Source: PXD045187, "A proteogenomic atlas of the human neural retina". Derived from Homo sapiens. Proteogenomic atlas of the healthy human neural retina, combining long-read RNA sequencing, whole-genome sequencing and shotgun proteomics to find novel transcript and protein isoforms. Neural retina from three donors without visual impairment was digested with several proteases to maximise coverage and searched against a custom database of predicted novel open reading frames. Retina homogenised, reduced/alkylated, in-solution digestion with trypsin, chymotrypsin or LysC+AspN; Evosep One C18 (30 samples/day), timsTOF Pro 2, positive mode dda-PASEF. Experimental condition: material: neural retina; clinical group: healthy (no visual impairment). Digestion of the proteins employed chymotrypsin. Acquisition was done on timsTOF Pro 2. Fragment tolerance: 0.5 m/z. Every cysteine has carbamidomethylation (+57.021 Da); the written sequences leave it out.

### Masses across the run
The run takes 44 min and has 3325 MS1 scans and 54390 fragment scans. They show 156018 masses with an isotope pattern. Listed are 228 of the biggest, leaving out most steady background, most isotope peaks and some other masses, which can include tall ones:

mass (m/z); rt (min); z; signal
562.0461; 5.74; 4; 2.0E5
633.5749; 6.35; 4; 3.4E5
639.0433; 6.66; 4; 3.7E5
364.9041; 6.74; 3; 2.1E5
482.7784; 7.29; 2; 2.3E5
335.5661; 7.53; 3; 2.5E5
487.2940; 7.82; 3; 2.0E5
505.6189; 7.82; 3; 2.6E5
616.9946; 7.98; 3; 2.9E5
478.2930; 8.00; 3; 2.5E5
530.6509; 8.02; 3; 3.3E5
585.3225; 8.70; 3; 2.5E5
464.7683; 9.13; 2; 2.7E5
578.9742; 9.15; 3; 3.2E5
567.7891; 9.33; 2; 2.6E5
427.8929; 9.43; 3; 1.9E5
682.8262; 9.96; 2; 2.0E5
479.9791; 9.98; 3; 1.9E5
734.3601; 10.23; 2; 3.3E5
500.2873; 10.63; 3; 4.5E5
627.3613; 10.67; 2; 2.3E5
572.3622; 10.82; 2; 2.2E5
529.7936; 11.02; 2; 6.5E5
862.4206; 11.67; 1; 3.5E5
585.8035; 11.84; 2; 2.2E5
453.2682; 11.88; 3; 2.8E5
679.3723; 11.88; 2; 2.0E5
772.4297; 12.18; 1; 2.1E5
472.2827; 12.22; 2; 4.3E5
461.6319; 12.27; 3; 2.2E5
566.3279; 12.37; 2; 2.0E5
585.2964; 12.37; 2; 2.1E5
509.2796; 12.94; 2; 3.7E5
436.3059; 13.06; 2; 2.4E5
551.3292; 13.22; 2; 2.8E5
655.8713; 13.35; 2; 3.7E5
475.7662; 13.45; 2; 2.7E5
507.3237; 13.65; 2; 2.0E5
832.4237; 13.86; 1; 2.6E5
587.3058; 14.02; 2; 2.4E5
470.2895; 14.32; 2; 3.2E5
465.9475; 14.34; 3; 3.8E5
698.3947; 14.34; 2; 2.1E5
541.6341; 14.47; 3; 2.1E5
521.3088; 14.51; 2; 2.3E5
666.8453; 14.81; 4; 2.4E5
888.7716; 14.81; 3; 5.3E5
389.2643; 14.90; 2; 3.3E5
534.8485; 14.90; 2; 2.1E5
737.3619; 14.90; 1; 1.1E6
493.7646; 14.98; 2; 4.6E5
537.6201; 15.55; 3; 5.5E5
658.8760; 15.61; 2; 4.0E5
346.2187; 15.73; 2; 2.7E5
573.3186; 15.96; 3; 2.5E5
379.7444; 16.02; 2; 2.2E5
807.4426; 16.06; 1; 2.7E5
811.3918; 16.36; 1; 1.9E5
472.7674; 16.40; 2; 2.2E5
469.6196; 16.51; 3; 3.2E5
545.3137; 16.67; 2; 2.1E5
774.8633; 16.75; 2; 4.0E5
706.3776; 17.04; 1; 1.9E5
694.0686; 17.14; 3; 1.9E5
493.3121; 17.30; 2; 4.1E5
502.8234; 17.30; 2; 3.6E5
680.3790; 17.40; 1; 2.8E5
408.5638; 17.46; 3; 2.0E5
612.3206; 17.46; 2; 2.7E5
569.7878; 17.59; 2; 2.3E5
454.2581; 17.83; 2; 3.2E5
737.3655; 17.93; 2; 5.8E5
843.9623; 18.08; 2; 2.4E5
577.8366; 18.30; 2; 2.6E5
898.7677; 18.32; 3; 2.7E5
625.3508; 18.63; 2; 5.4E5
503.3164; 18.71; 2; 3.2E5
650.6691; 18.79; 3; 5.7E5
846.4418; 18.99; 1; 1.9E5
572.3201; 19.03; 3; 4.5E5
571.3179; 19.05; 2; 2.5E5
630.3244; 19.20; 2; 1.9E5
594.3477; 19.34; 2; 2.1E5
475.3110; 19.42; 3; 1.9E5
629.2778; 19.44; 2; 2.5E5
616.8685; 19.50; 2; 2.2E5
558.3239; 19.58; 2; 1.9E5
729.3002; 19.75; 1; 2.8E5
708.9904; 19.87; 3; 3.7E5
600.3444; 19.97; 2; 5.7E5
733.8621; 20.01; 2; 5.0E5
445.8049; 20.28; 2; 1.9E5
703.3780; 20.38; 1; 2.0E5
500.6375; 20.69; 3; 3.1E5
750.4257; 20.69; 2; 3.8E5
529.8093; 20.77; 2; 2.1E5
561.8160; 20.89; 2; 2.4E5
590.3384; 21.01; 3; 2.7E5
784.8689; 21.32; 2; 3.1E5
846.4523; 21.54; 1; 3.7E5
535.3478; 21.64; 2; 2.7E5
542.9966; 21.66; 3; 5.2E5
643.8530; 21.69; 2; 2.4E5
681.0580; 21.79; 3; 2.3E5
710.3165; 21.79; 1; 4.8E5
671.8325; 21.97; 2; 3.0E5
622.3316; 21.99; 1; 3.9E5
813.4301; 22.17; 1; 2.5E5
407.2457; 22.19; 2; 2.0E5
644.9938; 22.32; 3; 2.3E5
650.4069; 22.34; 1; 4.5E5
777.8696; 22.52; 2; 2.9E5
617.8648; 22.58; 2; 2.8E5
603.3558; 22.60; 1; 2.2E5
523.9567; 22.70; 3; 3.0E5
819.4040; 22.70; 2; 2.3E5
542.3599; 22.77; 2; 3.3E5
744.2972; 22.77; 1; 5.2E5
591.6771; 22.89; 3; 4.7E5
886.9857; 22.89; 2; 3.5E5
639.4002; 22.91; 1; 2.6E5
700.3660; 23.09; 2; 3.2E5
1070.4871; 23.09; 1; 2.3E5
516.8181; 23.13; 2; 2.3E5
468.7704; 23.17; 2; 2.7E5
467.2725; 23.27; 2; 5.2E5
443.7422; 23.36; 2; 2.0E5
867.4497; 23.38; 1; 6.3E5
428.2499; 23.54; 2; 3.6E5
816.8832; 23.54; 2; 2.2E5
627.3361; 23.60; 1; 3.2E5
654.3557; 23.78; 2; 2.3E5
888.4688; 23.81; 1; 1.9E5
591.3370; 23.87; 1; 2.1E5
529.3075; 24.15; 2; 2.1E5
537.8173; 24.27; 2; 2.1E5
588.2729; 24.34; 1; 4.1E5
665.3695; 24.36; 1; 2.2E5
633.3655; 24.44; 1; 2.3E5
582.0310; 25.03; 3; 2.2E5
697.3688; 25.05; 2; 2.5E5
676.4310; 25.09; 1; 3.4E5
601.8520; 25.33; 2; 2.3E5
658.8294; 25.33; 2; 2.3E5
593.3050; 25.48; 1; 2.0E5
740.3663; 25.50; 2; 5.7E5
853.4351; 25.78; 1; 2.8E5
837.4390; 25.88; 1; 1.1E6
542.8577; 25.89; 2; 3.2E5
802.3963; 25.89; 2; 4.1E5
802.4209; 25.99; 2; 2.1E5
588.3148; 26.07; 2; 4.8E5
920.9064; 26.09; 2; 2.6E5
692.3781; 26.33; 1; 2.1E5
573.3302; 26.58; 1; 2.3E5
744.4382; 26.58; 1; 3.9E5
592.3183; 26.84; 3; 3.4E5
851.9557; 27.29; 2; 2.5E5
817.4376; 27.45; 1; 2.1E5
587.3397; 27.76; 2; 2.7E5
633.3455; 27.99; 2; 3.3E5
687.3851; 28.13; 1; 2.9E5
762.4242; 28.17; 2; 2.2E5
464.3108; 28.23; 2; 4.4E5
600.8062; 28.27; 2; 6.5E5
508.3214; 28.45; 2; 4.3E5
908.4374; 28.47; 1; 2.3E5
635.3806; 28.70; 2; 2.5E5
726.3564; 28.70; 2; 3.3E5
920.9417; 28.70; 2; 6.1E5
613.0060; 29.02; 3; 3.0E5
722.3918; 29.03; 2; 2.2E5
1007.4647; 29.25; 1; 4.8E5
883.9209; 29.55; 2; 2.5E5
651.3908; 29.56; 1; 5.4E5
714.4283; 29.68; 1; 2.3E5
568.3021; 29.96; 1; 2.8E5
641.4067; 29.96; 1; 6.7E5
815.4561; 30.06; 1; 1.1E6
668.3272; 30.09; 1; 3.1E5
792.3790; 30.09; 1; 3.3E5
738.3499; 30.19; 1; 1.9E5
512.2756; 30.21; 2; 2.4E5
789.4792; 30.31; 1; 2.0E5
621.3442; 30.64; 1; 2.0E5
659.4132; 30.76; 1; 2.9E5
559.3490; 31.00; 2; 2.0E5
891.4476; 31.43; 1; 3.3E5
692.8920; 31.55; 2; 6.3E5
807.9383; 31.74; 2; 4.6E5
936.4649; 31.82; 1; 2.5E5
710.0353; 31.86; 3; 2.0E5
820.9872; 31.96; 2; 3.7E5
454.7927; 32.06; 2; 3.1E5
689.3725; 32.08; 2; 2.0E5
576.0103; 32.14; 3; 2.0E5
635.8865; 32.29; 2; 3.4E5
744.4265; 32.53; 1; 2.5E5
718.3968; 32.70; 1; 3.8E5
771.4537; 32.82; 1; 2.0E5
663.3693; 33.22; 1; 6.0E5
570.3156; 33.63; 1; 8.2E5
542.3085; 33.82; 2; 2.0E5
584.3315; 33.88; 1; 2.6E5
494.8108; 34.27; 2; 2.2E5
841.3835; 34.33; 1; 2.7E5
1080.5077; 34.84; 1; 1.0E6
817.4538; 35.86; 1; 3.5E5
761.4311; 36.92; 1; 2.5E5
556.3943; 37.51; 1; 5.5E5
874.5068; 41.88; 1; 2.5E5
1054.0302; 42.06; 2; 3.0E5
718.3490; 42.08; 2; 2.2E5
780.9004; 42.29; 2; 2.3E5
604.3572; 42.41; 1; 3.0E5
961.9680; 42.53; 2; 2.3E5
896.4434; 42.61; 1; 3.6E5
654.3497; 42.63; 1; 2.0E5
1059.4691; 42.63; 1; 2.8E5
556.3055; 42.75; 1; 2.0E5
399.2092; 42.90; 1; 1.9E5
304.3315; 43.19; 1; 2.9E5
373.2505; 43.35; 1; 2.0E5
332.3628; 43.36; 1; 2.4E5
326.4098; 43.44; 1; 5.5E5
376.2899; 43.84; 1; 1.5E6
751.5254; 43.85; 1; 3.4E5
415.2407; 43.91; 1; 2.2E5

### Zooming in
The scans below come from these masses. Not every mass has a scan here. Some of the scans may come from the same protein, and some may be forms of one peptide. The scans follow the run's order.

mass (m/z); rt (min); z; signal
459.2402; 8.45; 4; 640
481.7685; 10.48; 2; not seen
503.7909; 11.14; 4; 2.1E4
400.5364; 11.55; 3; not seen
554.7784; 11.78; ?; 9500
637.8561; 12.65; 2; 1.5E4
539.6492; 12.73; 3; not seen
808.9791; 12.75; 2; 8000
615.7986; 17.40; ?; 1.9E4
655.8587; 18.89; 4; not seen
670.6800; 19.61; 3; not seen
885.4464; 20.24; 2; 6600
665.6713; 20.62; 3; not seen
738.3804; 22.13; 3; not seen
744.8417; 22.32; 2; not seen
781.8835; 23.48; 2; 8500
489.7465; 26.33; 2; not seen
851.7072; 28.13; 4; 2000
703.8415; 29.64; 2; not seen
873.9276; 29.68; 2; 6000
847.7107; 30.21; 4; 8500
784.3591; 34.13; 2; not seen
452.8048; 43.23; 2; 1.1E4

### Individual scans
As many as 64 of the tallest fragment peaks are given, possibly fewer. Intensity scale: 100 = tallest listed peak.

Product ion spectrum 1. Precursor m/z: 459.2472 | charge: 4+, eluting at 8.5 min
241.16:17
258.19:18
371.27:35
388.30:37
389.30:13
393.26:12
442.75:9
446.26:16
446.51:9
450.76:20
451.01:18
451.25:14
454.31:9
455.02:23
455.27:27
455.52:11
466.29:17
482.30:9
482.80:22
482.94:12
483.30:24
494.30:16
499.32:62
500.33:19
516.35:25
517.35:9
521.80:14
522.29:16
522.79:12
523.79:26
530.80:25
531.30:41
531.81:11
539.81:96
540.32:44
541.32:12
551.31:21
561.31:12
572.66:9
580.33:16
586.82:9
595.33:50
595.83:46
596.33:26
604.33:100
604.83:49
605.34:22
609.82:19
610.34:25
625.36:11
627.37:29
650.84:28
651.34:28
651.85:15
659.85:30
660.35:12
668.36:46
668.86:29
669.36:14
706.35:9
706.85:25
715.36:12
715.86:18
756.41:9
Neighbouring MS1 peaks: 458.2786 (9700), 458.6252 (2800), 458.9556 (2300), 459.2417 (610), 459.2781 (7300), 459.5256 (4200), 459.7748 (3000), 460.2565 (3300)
Peaks accounted for:
- y3 +ARF, 393.26
- y4 +T, 494.30
- y5 +G, 551.31
- y9 2+, 539.81
- y10 2+ +E, 604.33
- y11 2+ +Q, 668.36
- b2 +TR, 258.19
- b3 +L, 371.27
- b4 +Q, 499.32
- b5 +Q, 627.37
- b6 +E, 756.41
Sequence: TRLQQENERKGTARF - 99%
Protein: cAMP-dependent protein kinase type II-beta regulatory subunit (PRKAR2B, P31323)

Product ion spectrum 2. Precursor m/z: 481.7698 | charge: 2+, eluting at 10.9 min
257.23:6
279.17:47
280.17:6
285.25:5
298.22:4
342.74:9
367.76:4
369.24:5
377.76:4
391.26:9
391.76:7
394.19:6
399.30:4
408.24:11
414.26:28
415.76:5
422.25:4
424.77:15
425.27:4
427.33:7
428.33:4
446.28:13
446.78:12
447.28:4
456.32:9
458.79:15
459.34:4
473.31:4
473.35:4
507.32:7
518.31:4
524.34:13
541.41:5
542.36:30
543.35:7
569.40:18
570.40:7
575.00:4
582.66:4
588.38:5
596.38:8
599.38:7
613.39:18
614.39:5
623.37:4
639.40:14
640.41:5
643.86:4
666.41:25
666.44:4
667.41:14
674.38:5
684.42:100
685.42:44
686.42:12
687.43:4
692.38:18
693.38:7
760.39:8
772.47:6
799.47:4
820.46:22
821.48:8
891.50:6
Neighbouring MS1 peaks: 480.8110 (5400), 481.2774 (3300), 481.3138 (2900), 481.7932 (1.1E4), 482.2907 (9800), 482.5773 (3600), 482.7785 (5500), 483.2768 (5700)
Peaks accounted for:
- y2 +PY, 279.17
- y3 +D, 394.19
- y4 +L, 507.32
- y6 +KG, 692.38
- y7 +K, 820.46
- y8 +A, 891.50
- y8 2+, 446.28
- b4, 399.30
- b5 +G, 456.32
- b6 +L, 569.40
- b7 +D, 684.42
- b7 2+, 342.74
- b8 2+ +P, 391.26
- y6-H2O, 674.38
- b7-H2O, 666.41
- a6, 541.41
- b6 M+1, 570.40
- b7 M+1, 685.42
- y6 M+1, 693.38
- y7 M+1, 821.48
Sequence: AAKKGLDPY - 99%
Protein: Cytochrome c oxidase subunit 5B, mitochondrial (COX5B, P10606)

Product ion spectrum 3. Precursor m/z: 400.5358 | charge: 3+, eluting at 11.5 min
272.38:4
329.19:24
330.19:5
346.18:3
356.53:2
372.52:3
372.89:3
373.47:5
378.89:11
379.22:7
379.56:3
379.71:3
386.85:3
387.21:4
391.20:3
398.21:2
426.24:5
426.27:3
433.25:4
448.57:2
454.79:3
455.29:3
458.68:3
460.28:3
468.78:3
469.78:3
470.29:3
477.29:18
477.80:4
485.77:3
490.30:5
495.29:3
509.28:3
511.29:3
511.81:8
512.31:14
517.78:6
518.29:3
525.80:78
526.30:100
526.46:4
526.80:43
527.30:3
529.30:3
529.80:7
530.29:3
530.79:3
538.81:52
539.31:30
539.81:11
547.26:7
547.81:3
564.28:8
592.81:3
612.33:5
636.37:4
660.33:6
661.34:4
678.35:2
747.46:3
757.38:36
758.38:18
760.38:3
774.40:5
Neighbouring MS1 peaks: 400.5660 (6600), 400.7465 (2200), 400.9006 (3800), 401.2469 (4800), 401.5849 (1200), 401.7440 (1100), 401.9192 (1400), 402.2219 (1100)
Peaks accounted for:
- y5, 564.28
- b3 +RDG, 329.19
- b4 +P, 426.24
- b6 +PL, 636.37
- b10 2+, 525.80
- y7-H2O 2+, 378.89
Sequence: RDGPPLRGSNM - 99%
Protein: Eukaryotic translation initiation factor 4H (EIF4H, Q15056)

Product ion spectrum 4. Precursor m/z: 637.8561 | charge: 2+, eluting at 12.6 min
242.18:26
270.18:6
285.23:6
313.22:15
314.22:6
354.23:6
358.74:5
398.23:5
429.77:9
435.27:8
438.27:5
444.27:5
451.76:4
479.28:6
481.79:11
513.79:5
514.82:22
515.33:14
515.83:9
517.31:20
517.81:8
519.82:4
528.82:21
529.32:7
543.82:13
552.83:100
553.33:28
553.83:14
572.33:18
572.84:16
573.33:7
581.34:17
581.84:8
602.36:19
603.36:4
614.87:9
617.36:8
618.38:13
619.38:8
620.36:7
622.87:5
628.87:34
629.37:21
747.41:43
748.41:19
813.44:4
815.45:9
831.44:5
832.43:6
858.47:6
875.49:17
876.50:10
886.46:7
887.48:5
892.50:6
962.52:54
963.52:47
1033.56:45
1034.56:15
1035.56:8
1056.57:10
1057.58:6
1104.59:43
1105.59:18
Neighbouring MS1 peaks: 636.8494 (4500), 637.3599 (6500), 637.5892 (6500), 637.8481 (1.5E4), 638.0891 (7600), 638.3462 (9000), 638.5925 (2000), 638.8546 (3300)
Peaks accounted for:
- y6, 618.38
- y7 +E, 747.41
- y8 +K, 875.49
- y8 2+, 438.27
- y9 +S, 962.52
- y9 2+, 481.79
- y10 +A, 1033.56
- y10 2+, 517.31
- y11 +A, 1104.59
- y11 2+, 552.83
- y12 2+ +V, 602.36
- b3 +AVA, 242.18
- b4 +A, 313.22
- b8, 813.44
- b11 +SGV, 1056.57
- b11 2+, 528.82
- b12 2+ +S, 572.33
- y5-H2O, 444.27
- y8-NH3, 858.47
- y11-H2O 2+, 543.82
- a4, 285.23
- precursor-H2O 2+, 628.87
- y7 M+1, 748.41
- y8 M+1, 876.50
- y10 M+1, 1034.56
- b11 M+1, 1057.58
- y11 M+1, 1105.59
Sequence: AVAASKERSGVSL - 99%
Protein: Histone H1.4 (H1-4, P10412) (or a close relative)

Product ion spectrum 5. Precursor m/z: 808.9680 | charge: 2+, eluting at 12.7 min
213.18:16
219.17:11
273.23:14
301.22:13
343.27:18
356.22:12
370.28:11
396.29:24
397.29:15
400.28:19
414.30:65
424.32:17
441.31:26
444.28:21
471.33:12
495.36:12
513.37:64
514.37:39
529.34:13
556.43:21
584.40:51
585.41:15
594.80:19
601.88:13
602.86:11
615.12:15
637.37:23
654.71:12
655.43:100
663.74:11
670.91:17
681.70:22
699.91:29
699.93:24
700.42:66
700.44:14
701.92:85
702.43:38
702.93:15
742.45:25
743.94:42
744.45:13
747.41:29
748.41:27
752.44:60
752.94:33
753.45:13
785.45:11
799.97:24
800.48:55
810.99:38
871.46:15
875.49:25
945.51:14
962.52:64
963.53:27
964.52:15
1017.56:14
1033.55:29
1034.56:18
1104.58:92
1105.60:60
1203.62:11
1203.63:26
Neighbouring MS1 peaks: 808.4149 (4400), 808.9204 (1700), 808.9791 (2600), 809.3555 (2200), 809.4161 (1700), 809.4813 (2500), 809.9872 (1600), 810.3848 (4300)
Against scan 4, the neutral mass is about 342.22 Da heavier. The peaks in common include that scan's y7, y8, y9, y10 and y11. Shifted by that mass: that scan's b3 to 584.40 (b6 here), b4 to 655.43 (b7 here).
Peaks accounted for:
- y2 +SL, 219.17
- y7, 747.41
- y8 +K, 875.49
- y9 +S, 962.52
- y10 +A, 1033.55
- y11 +A, 1104.58
- y12 +V, 1203.63
- y14 2+ +KA, 701.92
- y15 2+ +T, 752.44
- b3 +ITK, 343.27
- b4 +A, 414.30
- b5 +V, 513.37
- b6 +A, 584.40
- b7 +A, 655.43
- b8 +S, 742.45
- y5-H2O, 444.28
- y9-NH3, 945.51
- b4-H2O, 396.29
- b5-H2O, 495.36
- b7-H2O, 637.37
- a6, 556.43
- precursor-H2O 2+, 799.97
- b6 M+1, 585.41
- y9 M+1, 963.53
- y10 M+1, 1034.56
- y11 M+1, 1105.60
Sequence: ITKAVAASKERSGVSL - 99%
Protein: Histone H1.4 (H1-4, P10412) (or a close relative)

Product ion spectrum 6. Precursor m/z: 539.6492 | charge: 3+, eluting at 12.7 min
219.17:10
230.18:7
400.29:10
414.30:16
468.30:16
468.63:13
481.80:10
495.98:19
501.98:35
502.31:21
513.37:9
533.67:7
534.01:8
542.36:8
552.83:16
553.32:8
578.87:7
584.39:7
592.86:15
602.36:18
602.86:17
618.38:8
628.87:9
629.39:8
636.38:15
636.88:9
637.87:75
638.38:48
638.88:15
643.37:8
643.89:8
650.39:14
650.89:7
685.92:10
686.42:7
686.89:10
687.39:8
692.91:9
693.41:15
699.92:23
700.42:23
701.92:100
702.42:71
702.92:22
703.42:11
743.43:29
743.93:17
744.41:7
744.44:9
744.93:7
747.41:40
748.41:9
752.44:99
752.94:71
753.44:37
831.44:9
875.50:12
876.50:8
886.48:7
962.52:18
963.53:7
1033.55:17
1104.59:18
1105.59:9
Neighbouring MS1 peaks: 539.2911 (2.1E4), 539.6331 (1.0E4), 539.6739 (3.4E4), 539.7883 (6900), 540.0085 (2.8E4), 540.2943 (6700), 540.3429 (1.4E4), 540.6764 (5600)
Same neutral mass as scan 5, at another charge and at about the same time. Recurring here: that scan's y2, y7, y8, y9, y10, y11, y14 2+ and y15 2+.
Peaks accounted for:
- y2 +SL, 219.17
- y6, 618.38
- y7 +E, 747.41
- y8 +K, 875.50
- y9 +S, 962.52
- y9 2+, 481.80
- y10 +A, 1033.55
- y11 +A, 1104.59
- y11 2+, 552.83
- y12 2+ +V, 602.36
- y13 2+ +A, 637.87
- y14 2+ +K, 701.92
- y14 3+, 468.30
- y15 2+ +T, 752.44
- y15 3+, 501.98
- b4, 414.30
- b5 +V, 513.37
- b6 +A, 584.39
- b13 2+, 650.39
- b14 2+ +V, 699.92
- y13-H2O 2+, 628.87
- y14-H2O 2+, 692.91
- b15 2+ or y15-H2O 2+, 743.43
- precursor-H2O 3+, 534.01
- y7 M+1, 748.41
- y8 M+1, 876.50
- y9 M+1, 963.53
- y11 M+1, 1105.59
Sequence: ITKAVAASKERSGVSL - 99%
Protein: Histone H1.4 (H1-4, P10412) (or a close relative)

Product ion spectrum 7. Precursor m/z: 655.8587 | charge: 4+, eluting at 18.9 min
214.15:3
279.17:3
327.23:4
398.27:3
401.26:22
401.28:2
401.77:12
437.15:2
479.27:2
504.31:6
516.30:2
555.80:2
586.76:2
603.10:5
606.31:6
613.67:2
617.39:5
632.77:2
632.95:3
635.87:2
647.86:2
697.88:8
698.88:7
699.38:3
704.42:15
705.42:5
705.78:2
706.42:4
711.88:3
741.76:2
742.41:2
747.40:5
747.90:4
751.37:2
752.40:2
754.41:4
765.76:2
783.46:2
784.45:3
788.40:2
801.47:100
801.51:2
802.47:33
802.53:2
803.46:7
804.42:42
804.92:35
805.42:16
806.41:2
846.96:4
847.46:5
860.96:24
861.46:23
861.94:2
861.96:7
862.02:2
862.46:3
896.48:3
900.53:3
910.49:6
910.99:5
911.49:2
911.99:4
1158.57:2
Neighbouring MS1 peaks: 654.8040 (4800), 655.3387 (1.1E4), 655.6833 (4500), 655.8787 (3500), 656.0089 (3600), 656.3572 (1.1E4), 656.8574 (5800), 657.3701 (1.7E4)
Peaks accounted for:
- y4, 504.31
- y5 +I, 617.39
- y6 +S, 704.42
- y7 +P, 801.47
- y7 2+, 401.26
- y8 +V, 900.53
- b2 +NV, 214.15
- b3 +L, 327.23
- b4 +A, 398.27
- b8, 751.37
- b15 2+, 747.40
- b16 2+ +N, 804.42
- b17 2+ +L, 860.96
- b18 2+ +V, 910.49
- y7-NH3, 784.45
- y6 M+1, 705.42
Sequence: NVLAPKGASGTREDPNLVPSISNKR - 99%
Protein: Cytochrome c oxidase subunit 5B, mitochondrial (COX5B, P10606)

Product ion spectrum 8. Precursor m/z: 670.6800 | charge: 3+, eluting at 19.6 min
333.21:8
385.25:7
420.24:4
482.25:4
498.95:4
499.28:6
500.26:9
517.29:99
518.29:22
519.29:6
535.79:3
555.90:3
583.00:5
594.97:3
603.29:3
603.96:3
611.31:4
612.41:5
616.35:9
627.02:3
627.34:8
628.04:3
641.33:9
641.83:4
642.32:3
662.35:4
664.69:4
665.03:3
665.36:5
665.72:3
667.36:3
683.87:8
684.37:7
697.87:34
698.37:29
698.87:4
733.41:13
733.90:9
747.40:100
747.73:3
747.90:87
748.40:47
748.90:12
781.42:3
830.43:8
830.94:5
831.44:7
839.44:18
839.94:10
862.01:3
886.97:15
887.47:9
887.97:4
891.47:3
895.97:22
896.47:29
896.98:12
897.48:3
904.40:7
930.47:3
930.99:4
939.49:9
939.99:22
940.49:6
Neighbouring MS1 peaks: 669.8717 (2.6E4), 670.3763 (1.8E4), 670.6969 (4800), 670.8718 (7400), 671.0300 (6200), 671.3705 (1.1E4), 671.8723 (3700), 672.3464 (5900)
Peaks accounted for:
- y3 +ISN, 333.21
- y4 +S, 420.24
- y5 +P, 517.29
- y6 +V, 616.35
- b11 2+, 535.79
- b13 2+ +PN, 641.33
- b14 2+ +L, 697.87
- b15 2+ +V, 747.40
- b17 2+ +PS, 839.44
- b18 2+ +I, 896.47
- b19 2+ +S, 939.49
- y5-H2O, 499.28
- y5-NH3, 500.26
- b18-H2O 2+, 886.97
- y5 M+1, 518.29
Sequence: APKGASGTREDPNLVPSISN - 90%
Protein: Cytochrome c oxidase subunit 5B, mitochondrial (COX5B, P10606)

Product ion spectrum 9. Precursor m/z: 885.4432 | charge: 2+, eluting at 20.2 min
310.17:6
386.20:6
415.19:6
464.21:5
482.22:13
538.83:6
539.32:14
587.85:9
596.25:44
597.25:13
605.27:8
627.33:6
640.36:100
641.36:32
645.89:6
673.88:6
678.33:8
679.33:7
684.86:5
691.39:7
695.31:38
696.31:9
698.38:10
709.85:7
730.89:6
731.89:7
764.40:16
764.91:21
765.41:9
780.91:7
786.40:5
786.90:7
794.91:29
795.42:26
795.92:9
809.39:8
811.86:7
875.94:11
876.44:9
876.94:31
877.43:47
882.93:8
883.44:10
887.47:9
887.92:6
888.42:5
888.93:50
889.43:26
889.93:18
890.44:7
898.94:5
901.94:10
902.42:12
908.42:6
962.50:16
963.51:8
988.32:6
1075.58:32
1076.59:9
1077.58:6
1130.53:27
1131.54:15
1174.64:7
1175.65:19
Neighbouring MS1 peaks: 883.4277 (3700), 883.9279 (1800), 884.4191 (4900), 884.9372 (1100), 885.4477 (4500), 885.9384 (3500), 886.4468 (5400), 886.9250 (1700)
Peaks accounted for:
- y2 +QY, 310.17
- y4 +GD, 482.22
- y5 +N, 596.25
- y6 +V, 695.31
- y10, 1130.53
- y14 2+, 764.40
- b6, 539.32
- b7 +T, 640.36
- b10 +PPQ, 962.50
- b11 +I, 1075.58
- b12 +V, 1174.64
- b12 2+, 587.85
- b16 2+, 794.91
- y4-H2O, 464.21
- y6-NH3, 678.33
- precursor-H2O 2+, 876.44
- precursor-NH3 2+, 877.43
- y5 M+1, 597.25
- b7 M+1, 641.36
- y6 M+1, 696.31
- b10 M+1, 963.51
- b11 M+1, 1076.59
- y10 M+1, 1131.54
Sequence: AGNPKATPPQIVNGDQY - 99%
Protein: SH3 domain-binding glutamic acid-rich-like protein 3 (SH3BGRL3, Q9H299)

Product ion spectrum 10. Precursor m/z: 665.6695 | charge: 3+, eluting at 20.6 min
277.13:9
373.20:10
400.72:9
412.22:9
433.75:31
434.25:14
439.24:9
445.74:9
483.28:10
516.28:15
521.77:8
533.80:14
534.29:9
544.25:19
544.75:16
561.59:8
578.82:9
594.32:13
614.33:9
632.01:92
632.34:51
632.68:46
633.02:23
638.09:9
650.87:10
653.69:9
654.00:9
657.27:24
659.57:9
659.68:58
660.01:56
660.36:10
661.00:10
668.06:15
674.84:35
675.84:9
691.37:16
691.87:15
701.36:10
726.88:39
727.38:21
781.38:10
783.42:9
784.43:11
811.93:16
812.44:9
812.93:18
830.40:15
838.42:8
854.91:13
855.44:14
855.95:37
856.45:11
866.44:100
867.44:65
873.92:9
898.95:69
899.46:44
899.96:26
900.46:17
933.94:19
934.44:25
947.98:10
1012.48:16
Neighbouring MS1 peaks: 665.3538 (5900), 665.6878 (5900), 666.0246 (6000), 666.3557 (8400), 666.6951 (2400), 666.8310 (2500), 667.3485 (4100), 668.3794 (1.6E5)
Peaks accounted for:
- y7, 866.44
- y7 2+, 433.75
- y9 2+ +TV, 533.80
- y12 2+ +SEV, 691.37
- y13 2+ +A, 726.88
- y14 2+ +I, 783.42
- y15 2+ +G, 811.93
- y17 2+ +SS, 898.95
- y18 3+ +P, 632.01
- b4, 373.20
- b7 +GIA, 614.33
- b8 +S, 701.36
- b9 +E, 830.40
- b5-H2O, 412.22
- precursor-H2O 3+, 659.68
- y7 M+1, 867.44
Sequence: TPSSGIASEVTVPKDRTSY - 99%
Protein: Tenascin-R (TNR, Q92752)

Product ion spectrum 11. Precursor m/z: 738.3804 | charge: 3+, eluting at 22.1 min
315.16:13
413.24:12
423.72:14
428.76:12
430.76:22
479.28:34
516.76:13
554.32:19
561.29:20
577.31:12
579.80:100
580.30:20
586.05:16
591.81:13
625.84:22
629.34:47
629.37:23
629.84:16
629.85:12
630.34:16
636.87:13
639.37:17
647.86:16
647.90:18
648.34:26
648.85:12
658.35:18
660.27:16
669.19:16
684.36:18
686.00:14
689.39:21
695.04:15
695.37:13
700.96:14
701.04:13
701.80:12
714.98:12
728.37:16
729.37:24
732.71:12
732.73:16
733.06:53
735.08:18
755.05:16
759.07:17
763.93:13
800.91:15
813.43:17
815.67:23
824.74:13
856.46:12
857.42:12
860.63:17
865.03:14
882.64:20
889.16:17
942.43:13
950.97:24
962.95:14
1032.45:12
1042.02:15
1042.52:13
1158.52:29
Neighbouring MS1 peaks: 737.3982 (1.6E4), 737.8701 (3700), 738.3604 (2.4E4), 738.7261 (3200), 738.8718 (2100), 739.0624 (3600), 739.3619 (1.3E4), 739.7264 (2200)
Peaks accounted for:
- y7, 660.27
- b7, 729.37
- b8 +Q, 857.42
- y11 or b10, 1042.52
Sequence: PQPAVHVQGQEPLTASMLAAAP - 25%

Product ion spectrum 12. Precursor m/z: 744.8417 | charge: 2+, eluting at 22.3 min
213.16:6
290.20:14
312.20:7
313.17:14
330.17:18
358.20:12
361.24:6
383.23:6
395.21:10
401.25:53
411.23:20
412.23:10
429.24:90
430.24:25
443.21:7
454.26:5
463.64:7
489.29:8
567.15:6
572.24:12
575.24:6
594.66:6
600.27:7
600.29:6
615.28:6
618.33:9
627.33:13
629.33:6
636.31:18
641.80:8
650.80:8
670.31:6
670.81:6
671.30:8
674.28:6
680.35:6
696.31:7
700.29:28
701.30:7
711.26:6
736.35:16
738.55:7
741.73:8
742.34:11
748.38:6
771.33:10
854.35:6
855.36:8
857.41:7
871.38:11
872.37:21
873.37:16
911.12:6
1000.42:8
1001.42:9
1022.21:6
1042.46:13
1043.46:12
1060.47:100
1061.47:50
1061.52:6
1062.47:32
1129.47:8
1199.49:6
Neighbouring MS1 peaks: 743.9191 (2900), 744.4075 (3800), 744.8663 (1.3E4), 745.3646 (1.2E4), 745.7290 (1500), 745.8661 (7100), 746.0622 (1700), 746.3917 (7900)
Peaks accounted for:
- y3 +TGL, 290.20
- y4 +A, 361.24
- y5 +Q, 489.29
- y6 +E, 618.33
- y10, 1060.47
- b5, 330.17
- b6 +V, 429.24
- b8 +PT, 627.33
- b9 +D, 742.34
- b10 +E, 871.38
- b11 +E, 1000.42
- b13 +QA, 1199.49
- y6-H2O, 600.27
- y10-H2O, 1042.46
- b5-H2O, 312.20
- b5-NH3, 313.17
- b6-H2O, 411.23
- a6, 401.25
- b6 M+1, 430.24
- y10 M+1, 1061.47
Sequence: ASGGGVPTDEEQATGL - 99%
Protein: Cytochrome c oxidase subunit 5B, mitochondrial (COX5B, P10606)

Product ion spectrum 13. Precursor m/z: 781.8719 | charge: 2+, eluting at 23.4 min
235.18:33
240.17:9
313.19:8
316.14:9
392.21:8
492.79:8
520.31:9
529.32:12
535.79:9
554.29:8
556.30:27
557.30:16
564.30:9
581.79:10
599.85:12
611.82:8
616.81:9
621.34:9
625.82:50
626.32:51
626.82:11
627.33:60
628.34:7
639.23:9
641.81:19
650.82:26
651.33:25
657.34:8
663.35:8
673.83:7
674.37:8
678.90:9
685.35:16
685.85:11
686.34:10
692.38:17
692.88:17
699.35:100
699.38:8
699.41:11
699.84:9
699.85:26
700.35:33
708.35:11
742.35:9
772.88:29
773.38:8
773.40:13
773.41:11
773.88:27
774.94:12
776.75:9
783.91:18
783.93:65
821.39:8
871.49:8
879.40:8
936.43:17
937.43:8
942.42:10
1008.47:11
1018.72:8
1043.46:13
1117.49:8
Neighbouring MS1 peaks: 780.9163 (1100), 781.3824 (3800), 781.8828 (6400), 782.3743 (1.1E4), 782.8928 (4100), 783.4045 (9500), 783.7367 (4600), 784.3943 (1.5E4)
Peaks accounted for:
- y2 +FF, 313.19
- y4 +KD, 556.30
- y5 +A, 627.33
- y6 +D, 742.35
- y7 +E, 871.49
- y8 +A, 942.42
- y9 +T, 1043.46
- y11 2+ +EK, 650.82
- y12 2+ +V, 700.35
- b3 +YVE, 392.21
- b4 +K, 520.31
- b5 +T, 621.34
- b6 +A, 692.38
- b7 +E, 821.39
- b8 +D, 936.43
- b11 2+ +AKD, 625.82
- b12 2+ +F, 699.35
- b6-H2O, 674.37
- b10-H2O, 1117.49
- a2, 235.18
- precursor-H2O 2+, 772.88
- y5 M+1, 628.34
- b8 M+1, 937.43
Sequence: YVEKTAEDAKDFF - 99%
Protein: Prefoldin subunit 5 (PFDN5, Q99471)

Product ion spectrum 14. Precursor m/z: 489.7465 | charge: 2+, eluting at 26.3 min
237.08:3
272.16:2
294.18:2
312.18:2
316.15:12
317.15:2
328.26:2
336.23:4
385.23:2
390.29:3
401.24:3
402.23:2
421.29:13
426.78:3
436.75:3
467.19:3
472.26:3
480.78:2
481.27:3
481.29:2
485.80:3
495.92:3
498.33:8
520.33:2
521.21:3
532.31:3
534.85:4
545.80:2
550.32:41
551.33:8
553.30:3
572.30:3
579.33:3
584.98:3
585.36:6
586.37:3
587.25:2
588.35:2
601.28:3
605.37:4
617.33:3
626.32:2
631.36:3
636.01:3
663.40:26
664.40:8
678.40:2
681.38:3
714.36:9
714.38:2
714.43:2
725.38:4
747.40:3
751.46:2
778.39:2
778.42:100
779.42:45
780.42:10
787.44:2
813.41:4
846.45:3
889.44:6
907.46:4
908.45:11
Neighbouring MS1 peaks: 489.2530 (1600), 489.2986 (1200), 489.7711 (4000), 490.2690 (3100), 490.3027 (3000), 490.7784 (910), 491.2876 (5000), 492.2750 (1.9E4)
Peaks accounted for:
- y3 +RVF, 421.29
- y4 +E, 550.32
- y5 +L, 663.40
- y6 +D, 778.42
- y7 +E, 907.46
- b3 +AED, 316.15
- b6 +LER, 714.36
- b7 +V, 813.41
- y4-H2O, 532.31
- y7-H2O, 889.44
- a4, 401.24
- y4 M+1, 551.33
- y5 M+1, 664.40
- y6 M+1, 779.42
Sequence: AEDLERVF - 99%
Protein: Hypoxanthine-guanine phosphoribosyltransferase (HPRT1, P00492)

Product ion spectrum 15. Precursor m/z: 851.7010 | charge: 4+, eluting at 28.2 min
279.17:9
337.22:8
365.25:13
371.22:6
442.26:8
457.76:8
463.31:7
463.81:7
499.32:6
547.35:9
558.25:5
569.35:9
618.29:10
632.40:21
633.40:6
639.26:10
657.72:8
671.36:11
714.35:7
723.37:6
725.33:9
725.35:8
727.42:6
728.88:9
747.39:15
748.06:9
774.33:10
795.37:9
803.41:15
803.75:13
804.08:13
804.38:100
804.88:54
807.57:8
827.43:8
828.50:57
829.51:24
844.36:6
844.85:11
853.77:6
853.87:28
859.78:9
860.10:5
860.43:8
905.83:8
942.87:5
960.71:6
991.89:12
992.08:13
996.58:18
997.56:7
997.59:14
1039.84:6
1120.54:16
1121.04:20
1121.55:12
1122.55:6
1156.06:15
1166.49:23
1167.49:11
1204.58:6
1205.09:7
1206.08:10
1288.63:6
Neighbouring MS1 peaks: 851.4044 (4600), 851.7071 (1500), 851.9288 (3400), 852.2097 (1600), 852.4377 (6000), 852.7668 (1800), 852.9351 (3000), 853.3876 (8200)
Peaks accounted for:
- y15 2+, 860.10
- y17 3+ +PV, 639.26
- y18 3+ +P, 671.36
- y20 2+ +PM, 1121.04
- y20 3+, 747.39
- y21 2+ +A, 1156.06
- y22 2+ +P, 1204.58
- y22 3+, 803.75
- y24 2+ +PA, 1288.63
- b4, 365.25
- b7 +PVA, 632.40
- b9 +PV, 828.50
- b11 +PA, 996.58
- b20 2+, 960.71
- y3-NH3, 371.22
- y5-H2O, 558.25
- y6 2+ or a4, 337.22
- b7 M+1, 633.40
- b9 M+1, 829.51
- b11 M+1, 997.56
Sequence: VPAPPVAPVPAPAPMPPVHPPPPM(+15.99)EDEPTSKKL - 70% / VPAPPVAPVPAPAPM(+15.99)PPVHPPPPMEDEPTSKKL - 15%
Too few site-determining ions to place the modification firmly.
Protein: Splicing factor 3A subunit 1 (SF3A1, Q15459)

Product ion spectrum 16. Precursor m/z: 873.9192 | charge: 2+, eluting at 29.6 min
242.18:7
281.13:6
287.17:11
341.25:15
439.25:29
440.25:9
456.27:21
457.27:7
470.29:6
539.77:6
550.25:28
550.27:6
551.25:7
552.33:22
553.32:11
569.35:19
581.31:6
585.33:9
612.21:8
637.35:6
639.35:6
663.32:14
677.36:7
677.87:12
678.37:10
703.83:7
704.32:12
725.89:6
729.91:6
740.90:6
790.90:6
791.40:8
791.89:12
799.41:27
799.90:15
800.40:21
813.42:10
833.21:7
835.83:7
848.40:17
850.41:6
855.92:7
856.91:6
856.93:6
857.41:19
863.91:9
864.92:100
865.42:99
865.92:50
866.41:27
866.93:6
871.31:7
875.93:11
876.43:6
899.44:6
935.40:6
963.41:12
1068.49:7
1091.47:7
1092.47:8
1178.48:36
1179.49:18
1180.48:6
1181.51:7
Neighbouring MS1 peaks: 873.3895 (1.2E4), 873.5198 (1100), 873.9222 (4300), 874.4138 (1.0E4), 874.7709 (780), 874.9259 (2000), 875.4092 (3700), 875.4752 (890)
Peaks accounted for:
- y4, 550.25
- y5 +L, 663.32
- y7 +NA, 848.40
- y8 +D, 963.41
- y9 +Q, 1091.47
- y10 +S, 1178.48
- y12 2+ +DI, 703.83
- b2 +QL, 242.18
- b3 +V, 341.25
- b4 +D, 456.27
- b5 +I, 569.35
- b8 +SQD, 899.44
- b14 2+, 799.41
- b4-NH3, 439.25
- b5-NH3, 552.33
- b6-NH3, 639.35
- precursor-H2O 2+, 864.92
- b4-NH3 M+1, 440.25
- b4 M+1, 457.27
- b5-NH3 M+1, 553.32
- y10 M+1, 1179.49
Sequence: QLVDISQDNALRDEM - 99%
Protein: SH3 domain-binding glutamic acid-rich-like protein 3 (SH3BGRL3, Q9H299)

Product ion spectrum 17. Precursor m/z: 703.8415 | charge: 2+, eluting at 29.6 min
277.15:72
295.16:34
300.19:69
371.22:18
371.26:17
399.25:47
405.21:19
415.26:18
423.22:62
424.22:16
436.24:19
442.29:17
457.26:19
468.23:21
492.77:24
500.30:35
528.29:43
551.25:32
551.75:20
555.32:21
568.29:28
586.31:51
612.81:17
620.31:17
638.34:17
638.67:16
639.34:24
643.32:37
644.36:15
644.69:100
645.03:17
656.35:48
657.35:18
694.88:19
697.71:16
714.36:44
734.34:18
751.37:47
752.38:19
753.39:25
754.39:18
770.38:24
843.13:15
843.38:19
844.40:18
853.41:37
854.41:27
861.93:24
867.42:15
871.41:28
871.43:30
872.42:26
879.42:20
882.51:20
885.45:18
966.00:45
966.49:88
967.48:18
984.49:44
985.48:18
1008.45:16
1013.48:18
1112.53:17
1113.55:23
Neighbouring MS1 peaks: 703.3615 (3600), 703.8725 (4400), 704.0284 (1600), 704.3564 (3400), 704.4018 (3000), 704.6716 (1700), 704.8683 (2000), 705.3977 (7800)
Peaks accounted for:
- y2 +EF, 295.16
- y3 +Q, 423.22
- y6 +NTL, 751.37
- y7 +Q, 879.42
- y8 +E, 1008.45
- b3 +VEA, 300.19
- b4 +V, 399.25
- b5 +E, 528.29
- b6 +Q, 656.35
- b7 +N, 770.38
- b8 +T, 871.43
- b9 +L, 984.49
- b10 +Q, 1112.53
- y2-H2O, 277.15
- y3-H2O, 405.21
- y5-NH3, 620.31
- y6-NH3, 734.34
- b6-H2O, 638.34
- b6-NH3, 639.34
- b7-NH3, 753.39
- b8-H2O, 853.41
- b9-H2O, 966.49
- a4, 371.22
- a5, 500.30
- precursor-H2O 2+, 694.88
- y3 M+1, 424.22
- b6 M+1, 657.35
- b9 M+1, 985.48
Sequence: VEAVEQNTLQEF - 99%
Protein: SH3 domain-binding glutamic acid-rich-like protein 3 (SH3BGRL3, Q9H299)

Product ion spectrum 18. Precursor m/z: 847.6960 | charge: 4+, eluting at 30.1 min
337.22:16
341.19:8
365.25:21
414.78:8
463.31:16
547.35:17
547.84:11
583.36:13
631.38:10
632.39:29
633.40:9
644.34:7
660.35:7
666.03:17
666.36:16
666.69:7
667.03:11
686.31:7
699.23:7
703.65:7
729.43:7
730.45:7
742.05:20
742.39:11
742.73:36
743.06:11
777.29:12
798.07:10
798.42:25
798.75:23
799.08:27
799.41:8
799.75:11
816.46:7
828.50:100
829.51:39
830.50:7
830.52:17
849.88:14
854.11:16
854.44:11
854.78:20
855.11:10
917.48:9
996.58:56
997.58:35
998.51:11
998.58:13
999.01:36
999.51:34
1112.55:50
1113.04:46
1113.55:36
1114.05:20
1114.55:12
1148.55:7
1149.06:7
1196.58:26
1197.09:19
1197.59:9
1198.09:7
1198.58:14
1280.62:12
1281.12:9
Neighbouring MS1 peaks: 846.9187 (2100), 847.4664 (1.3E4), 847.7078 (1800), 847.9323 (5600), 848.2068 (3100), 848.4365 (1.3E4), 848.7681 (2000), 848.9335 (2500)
Peaks accounted for:
- y8, 917.48
- y12 2+, 686.31
- y18 2+, 999.01
- y18 3+, 666.36
- y20 2+ +PM, 1112.55
- y20 3+, 742.39
- y21 2+ +A, 1148.55
- y22 2+ +P, 1196.58
- y22 3+, 798.42
- y24 2+ +PA, 1280.62
- y24 3+, 854.44
- b4, 365.25
- b7 +PVA, 632.39
- b8 +P, 729.43
- b9 +V, 828.50
- b11 +PA, 996.58
- y6 2+ or a4, 337.22
- b7 M+1, 633.40
- b9 M+1, 829.51
- b11 M+1, 997.58
Sequence: VPAPPVAPVPAPAPMPPVHPPPPMEDEPTSKKL - 90%
Protein: Splicing factor 3A subunit 1 (SF3A1, Q15459)

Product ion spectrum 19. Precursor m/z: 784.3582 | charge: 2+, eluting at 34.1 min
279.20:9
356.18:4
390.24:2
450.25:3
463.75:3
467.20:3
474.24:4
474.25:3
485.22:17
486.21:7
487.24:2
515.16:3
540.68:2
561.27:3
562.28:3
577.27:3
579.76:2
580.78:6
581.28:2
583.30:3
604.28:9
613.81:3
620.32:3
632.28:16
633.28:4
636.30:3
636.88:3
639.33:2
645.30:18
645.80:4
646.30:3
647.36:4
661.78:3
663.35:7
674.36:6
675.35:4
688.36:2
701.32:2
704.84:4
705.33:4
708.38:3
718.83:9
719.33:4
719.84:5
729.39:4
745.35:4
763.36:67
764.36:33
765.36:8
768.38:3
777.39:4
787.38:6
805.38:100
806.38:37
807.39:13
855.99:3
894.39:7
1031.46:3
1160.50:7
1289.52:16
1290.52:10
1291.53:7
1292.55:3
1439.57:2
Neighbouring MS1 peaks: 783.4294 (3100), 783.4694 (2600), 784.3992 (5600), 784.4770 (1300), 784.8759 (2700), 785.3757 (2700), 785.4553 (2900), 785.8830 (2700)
Peaks accounted for:
- y2 +FL, 279.20
- y6, 763.36
- y7 +M, 894.39
- y12, 1439.57
- b4, 474.24
- b5 +S, 561.27
- b6 +L, 674.36
- b7 +M, 805.38
- b9 +PE, 1031.46
- b10 +E, 1160.50
- b11 +E, 1289.52
- b11 2+, 645.30
- b12 2+ +F, 718.83
- y3-H2O, 390.24
- y6-H2O, 745.35
- b7-H2O, 787.38
- a7, 777.39
- y6 M+1, 764.36
- b7 M+1, 806.38
- b11 M+1, 1290.52
Sequence: KTEDSLMPEEEFL - 99%
Protein: Splicing factor 3A subunit 1 (SF3A1, Q15459)

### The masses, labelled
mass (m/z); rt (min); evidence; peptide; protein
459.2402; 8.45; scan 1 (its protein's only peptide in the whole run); TRLQQENERKGTARF; PRKAR2B (rests on one peptide)
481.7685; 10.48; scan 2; AAKKGLDPY; COX5B
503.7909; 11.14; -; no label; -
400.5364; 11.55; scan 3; RDGPPLRGSNM; EIF4H
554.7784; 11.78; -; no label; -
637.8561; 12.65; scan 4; AVAASKERSGVSL; H1-4 (or a close relative)
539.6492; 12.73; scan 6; ITKAVAASKERSGVSL; H1-4 (or a close relative)
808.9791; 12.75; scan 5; ITKAVAASKERSGVSL; H1-4 (or a close relative)
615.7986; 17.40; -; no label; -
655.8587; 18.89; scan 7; NVLAPKGASGTREDPNLVPSISNKR; COX5B
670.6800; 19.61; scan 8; APKGASGTREDPNLVPSISN; COX5B
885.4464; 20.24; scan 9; AGNPKATPPQIVNGDQY; SH3BGRL3
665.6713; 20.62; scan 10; TPSSGIASEVTVPKDRTSY; TNR
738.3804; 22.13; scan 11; PQPAVHVQGQEPLTASMLAAAP (only a guess); -
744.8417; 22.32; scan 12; ASGGGVPTDEEQATGL; COX5B
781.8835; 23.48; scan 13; YVEKTAEDAKDFF; PFDN5
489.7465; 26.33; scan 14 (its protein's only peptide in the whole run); AEDLERVF; HPRT1 (rests on one peptide)
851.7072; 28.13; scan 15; VPAPPVAPVPAPAPMPPVHPPPPM(+15.99)EDEPTSKKL (site uncertain); SF3A1
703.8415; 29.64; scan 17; VEAVEQNTLQEF; SH3BGRL3
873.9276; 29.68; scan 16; QLVDISQDNALRDEM; SH3BGRL3
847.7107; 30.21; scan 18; VPAPPVAPVPAPAPMPPVHPPPPMEDEPTSKKL; SF3A1
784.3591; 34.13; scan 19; KTEDSLMPEEEFL; SF3A1
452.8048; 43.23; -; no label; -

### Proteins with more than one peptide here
- Scans 2, 7, 8 and 12: 4 peptides of Cytochrome c oxidase subunit 5B, mitochondrial (COX5B, P10606). These scans cover residues 32-47 and 54-87 of its 129 residues.
- Scans 4, 5 and 6: 2 peptides of Histone H1.4 (H1-4, P10412). These scans cover residues 44-59 of its 219 residues. Each could also come from a close relative.
- Scans 9, 16 and 17: 3 peptides of SH3 domain-binding glutamic acid-rich-like protein 3 (SH3BGRL3, Q9H299). These scans cover residues 36-50, 54-70 and 78-89 of its 93 residues.
- Scans 15, 18 and 19: 2 peptides of Splicing factor 3A subunit 1 (SF3A1, Q15459). These scans cover residues 653-698 of its 793 residues.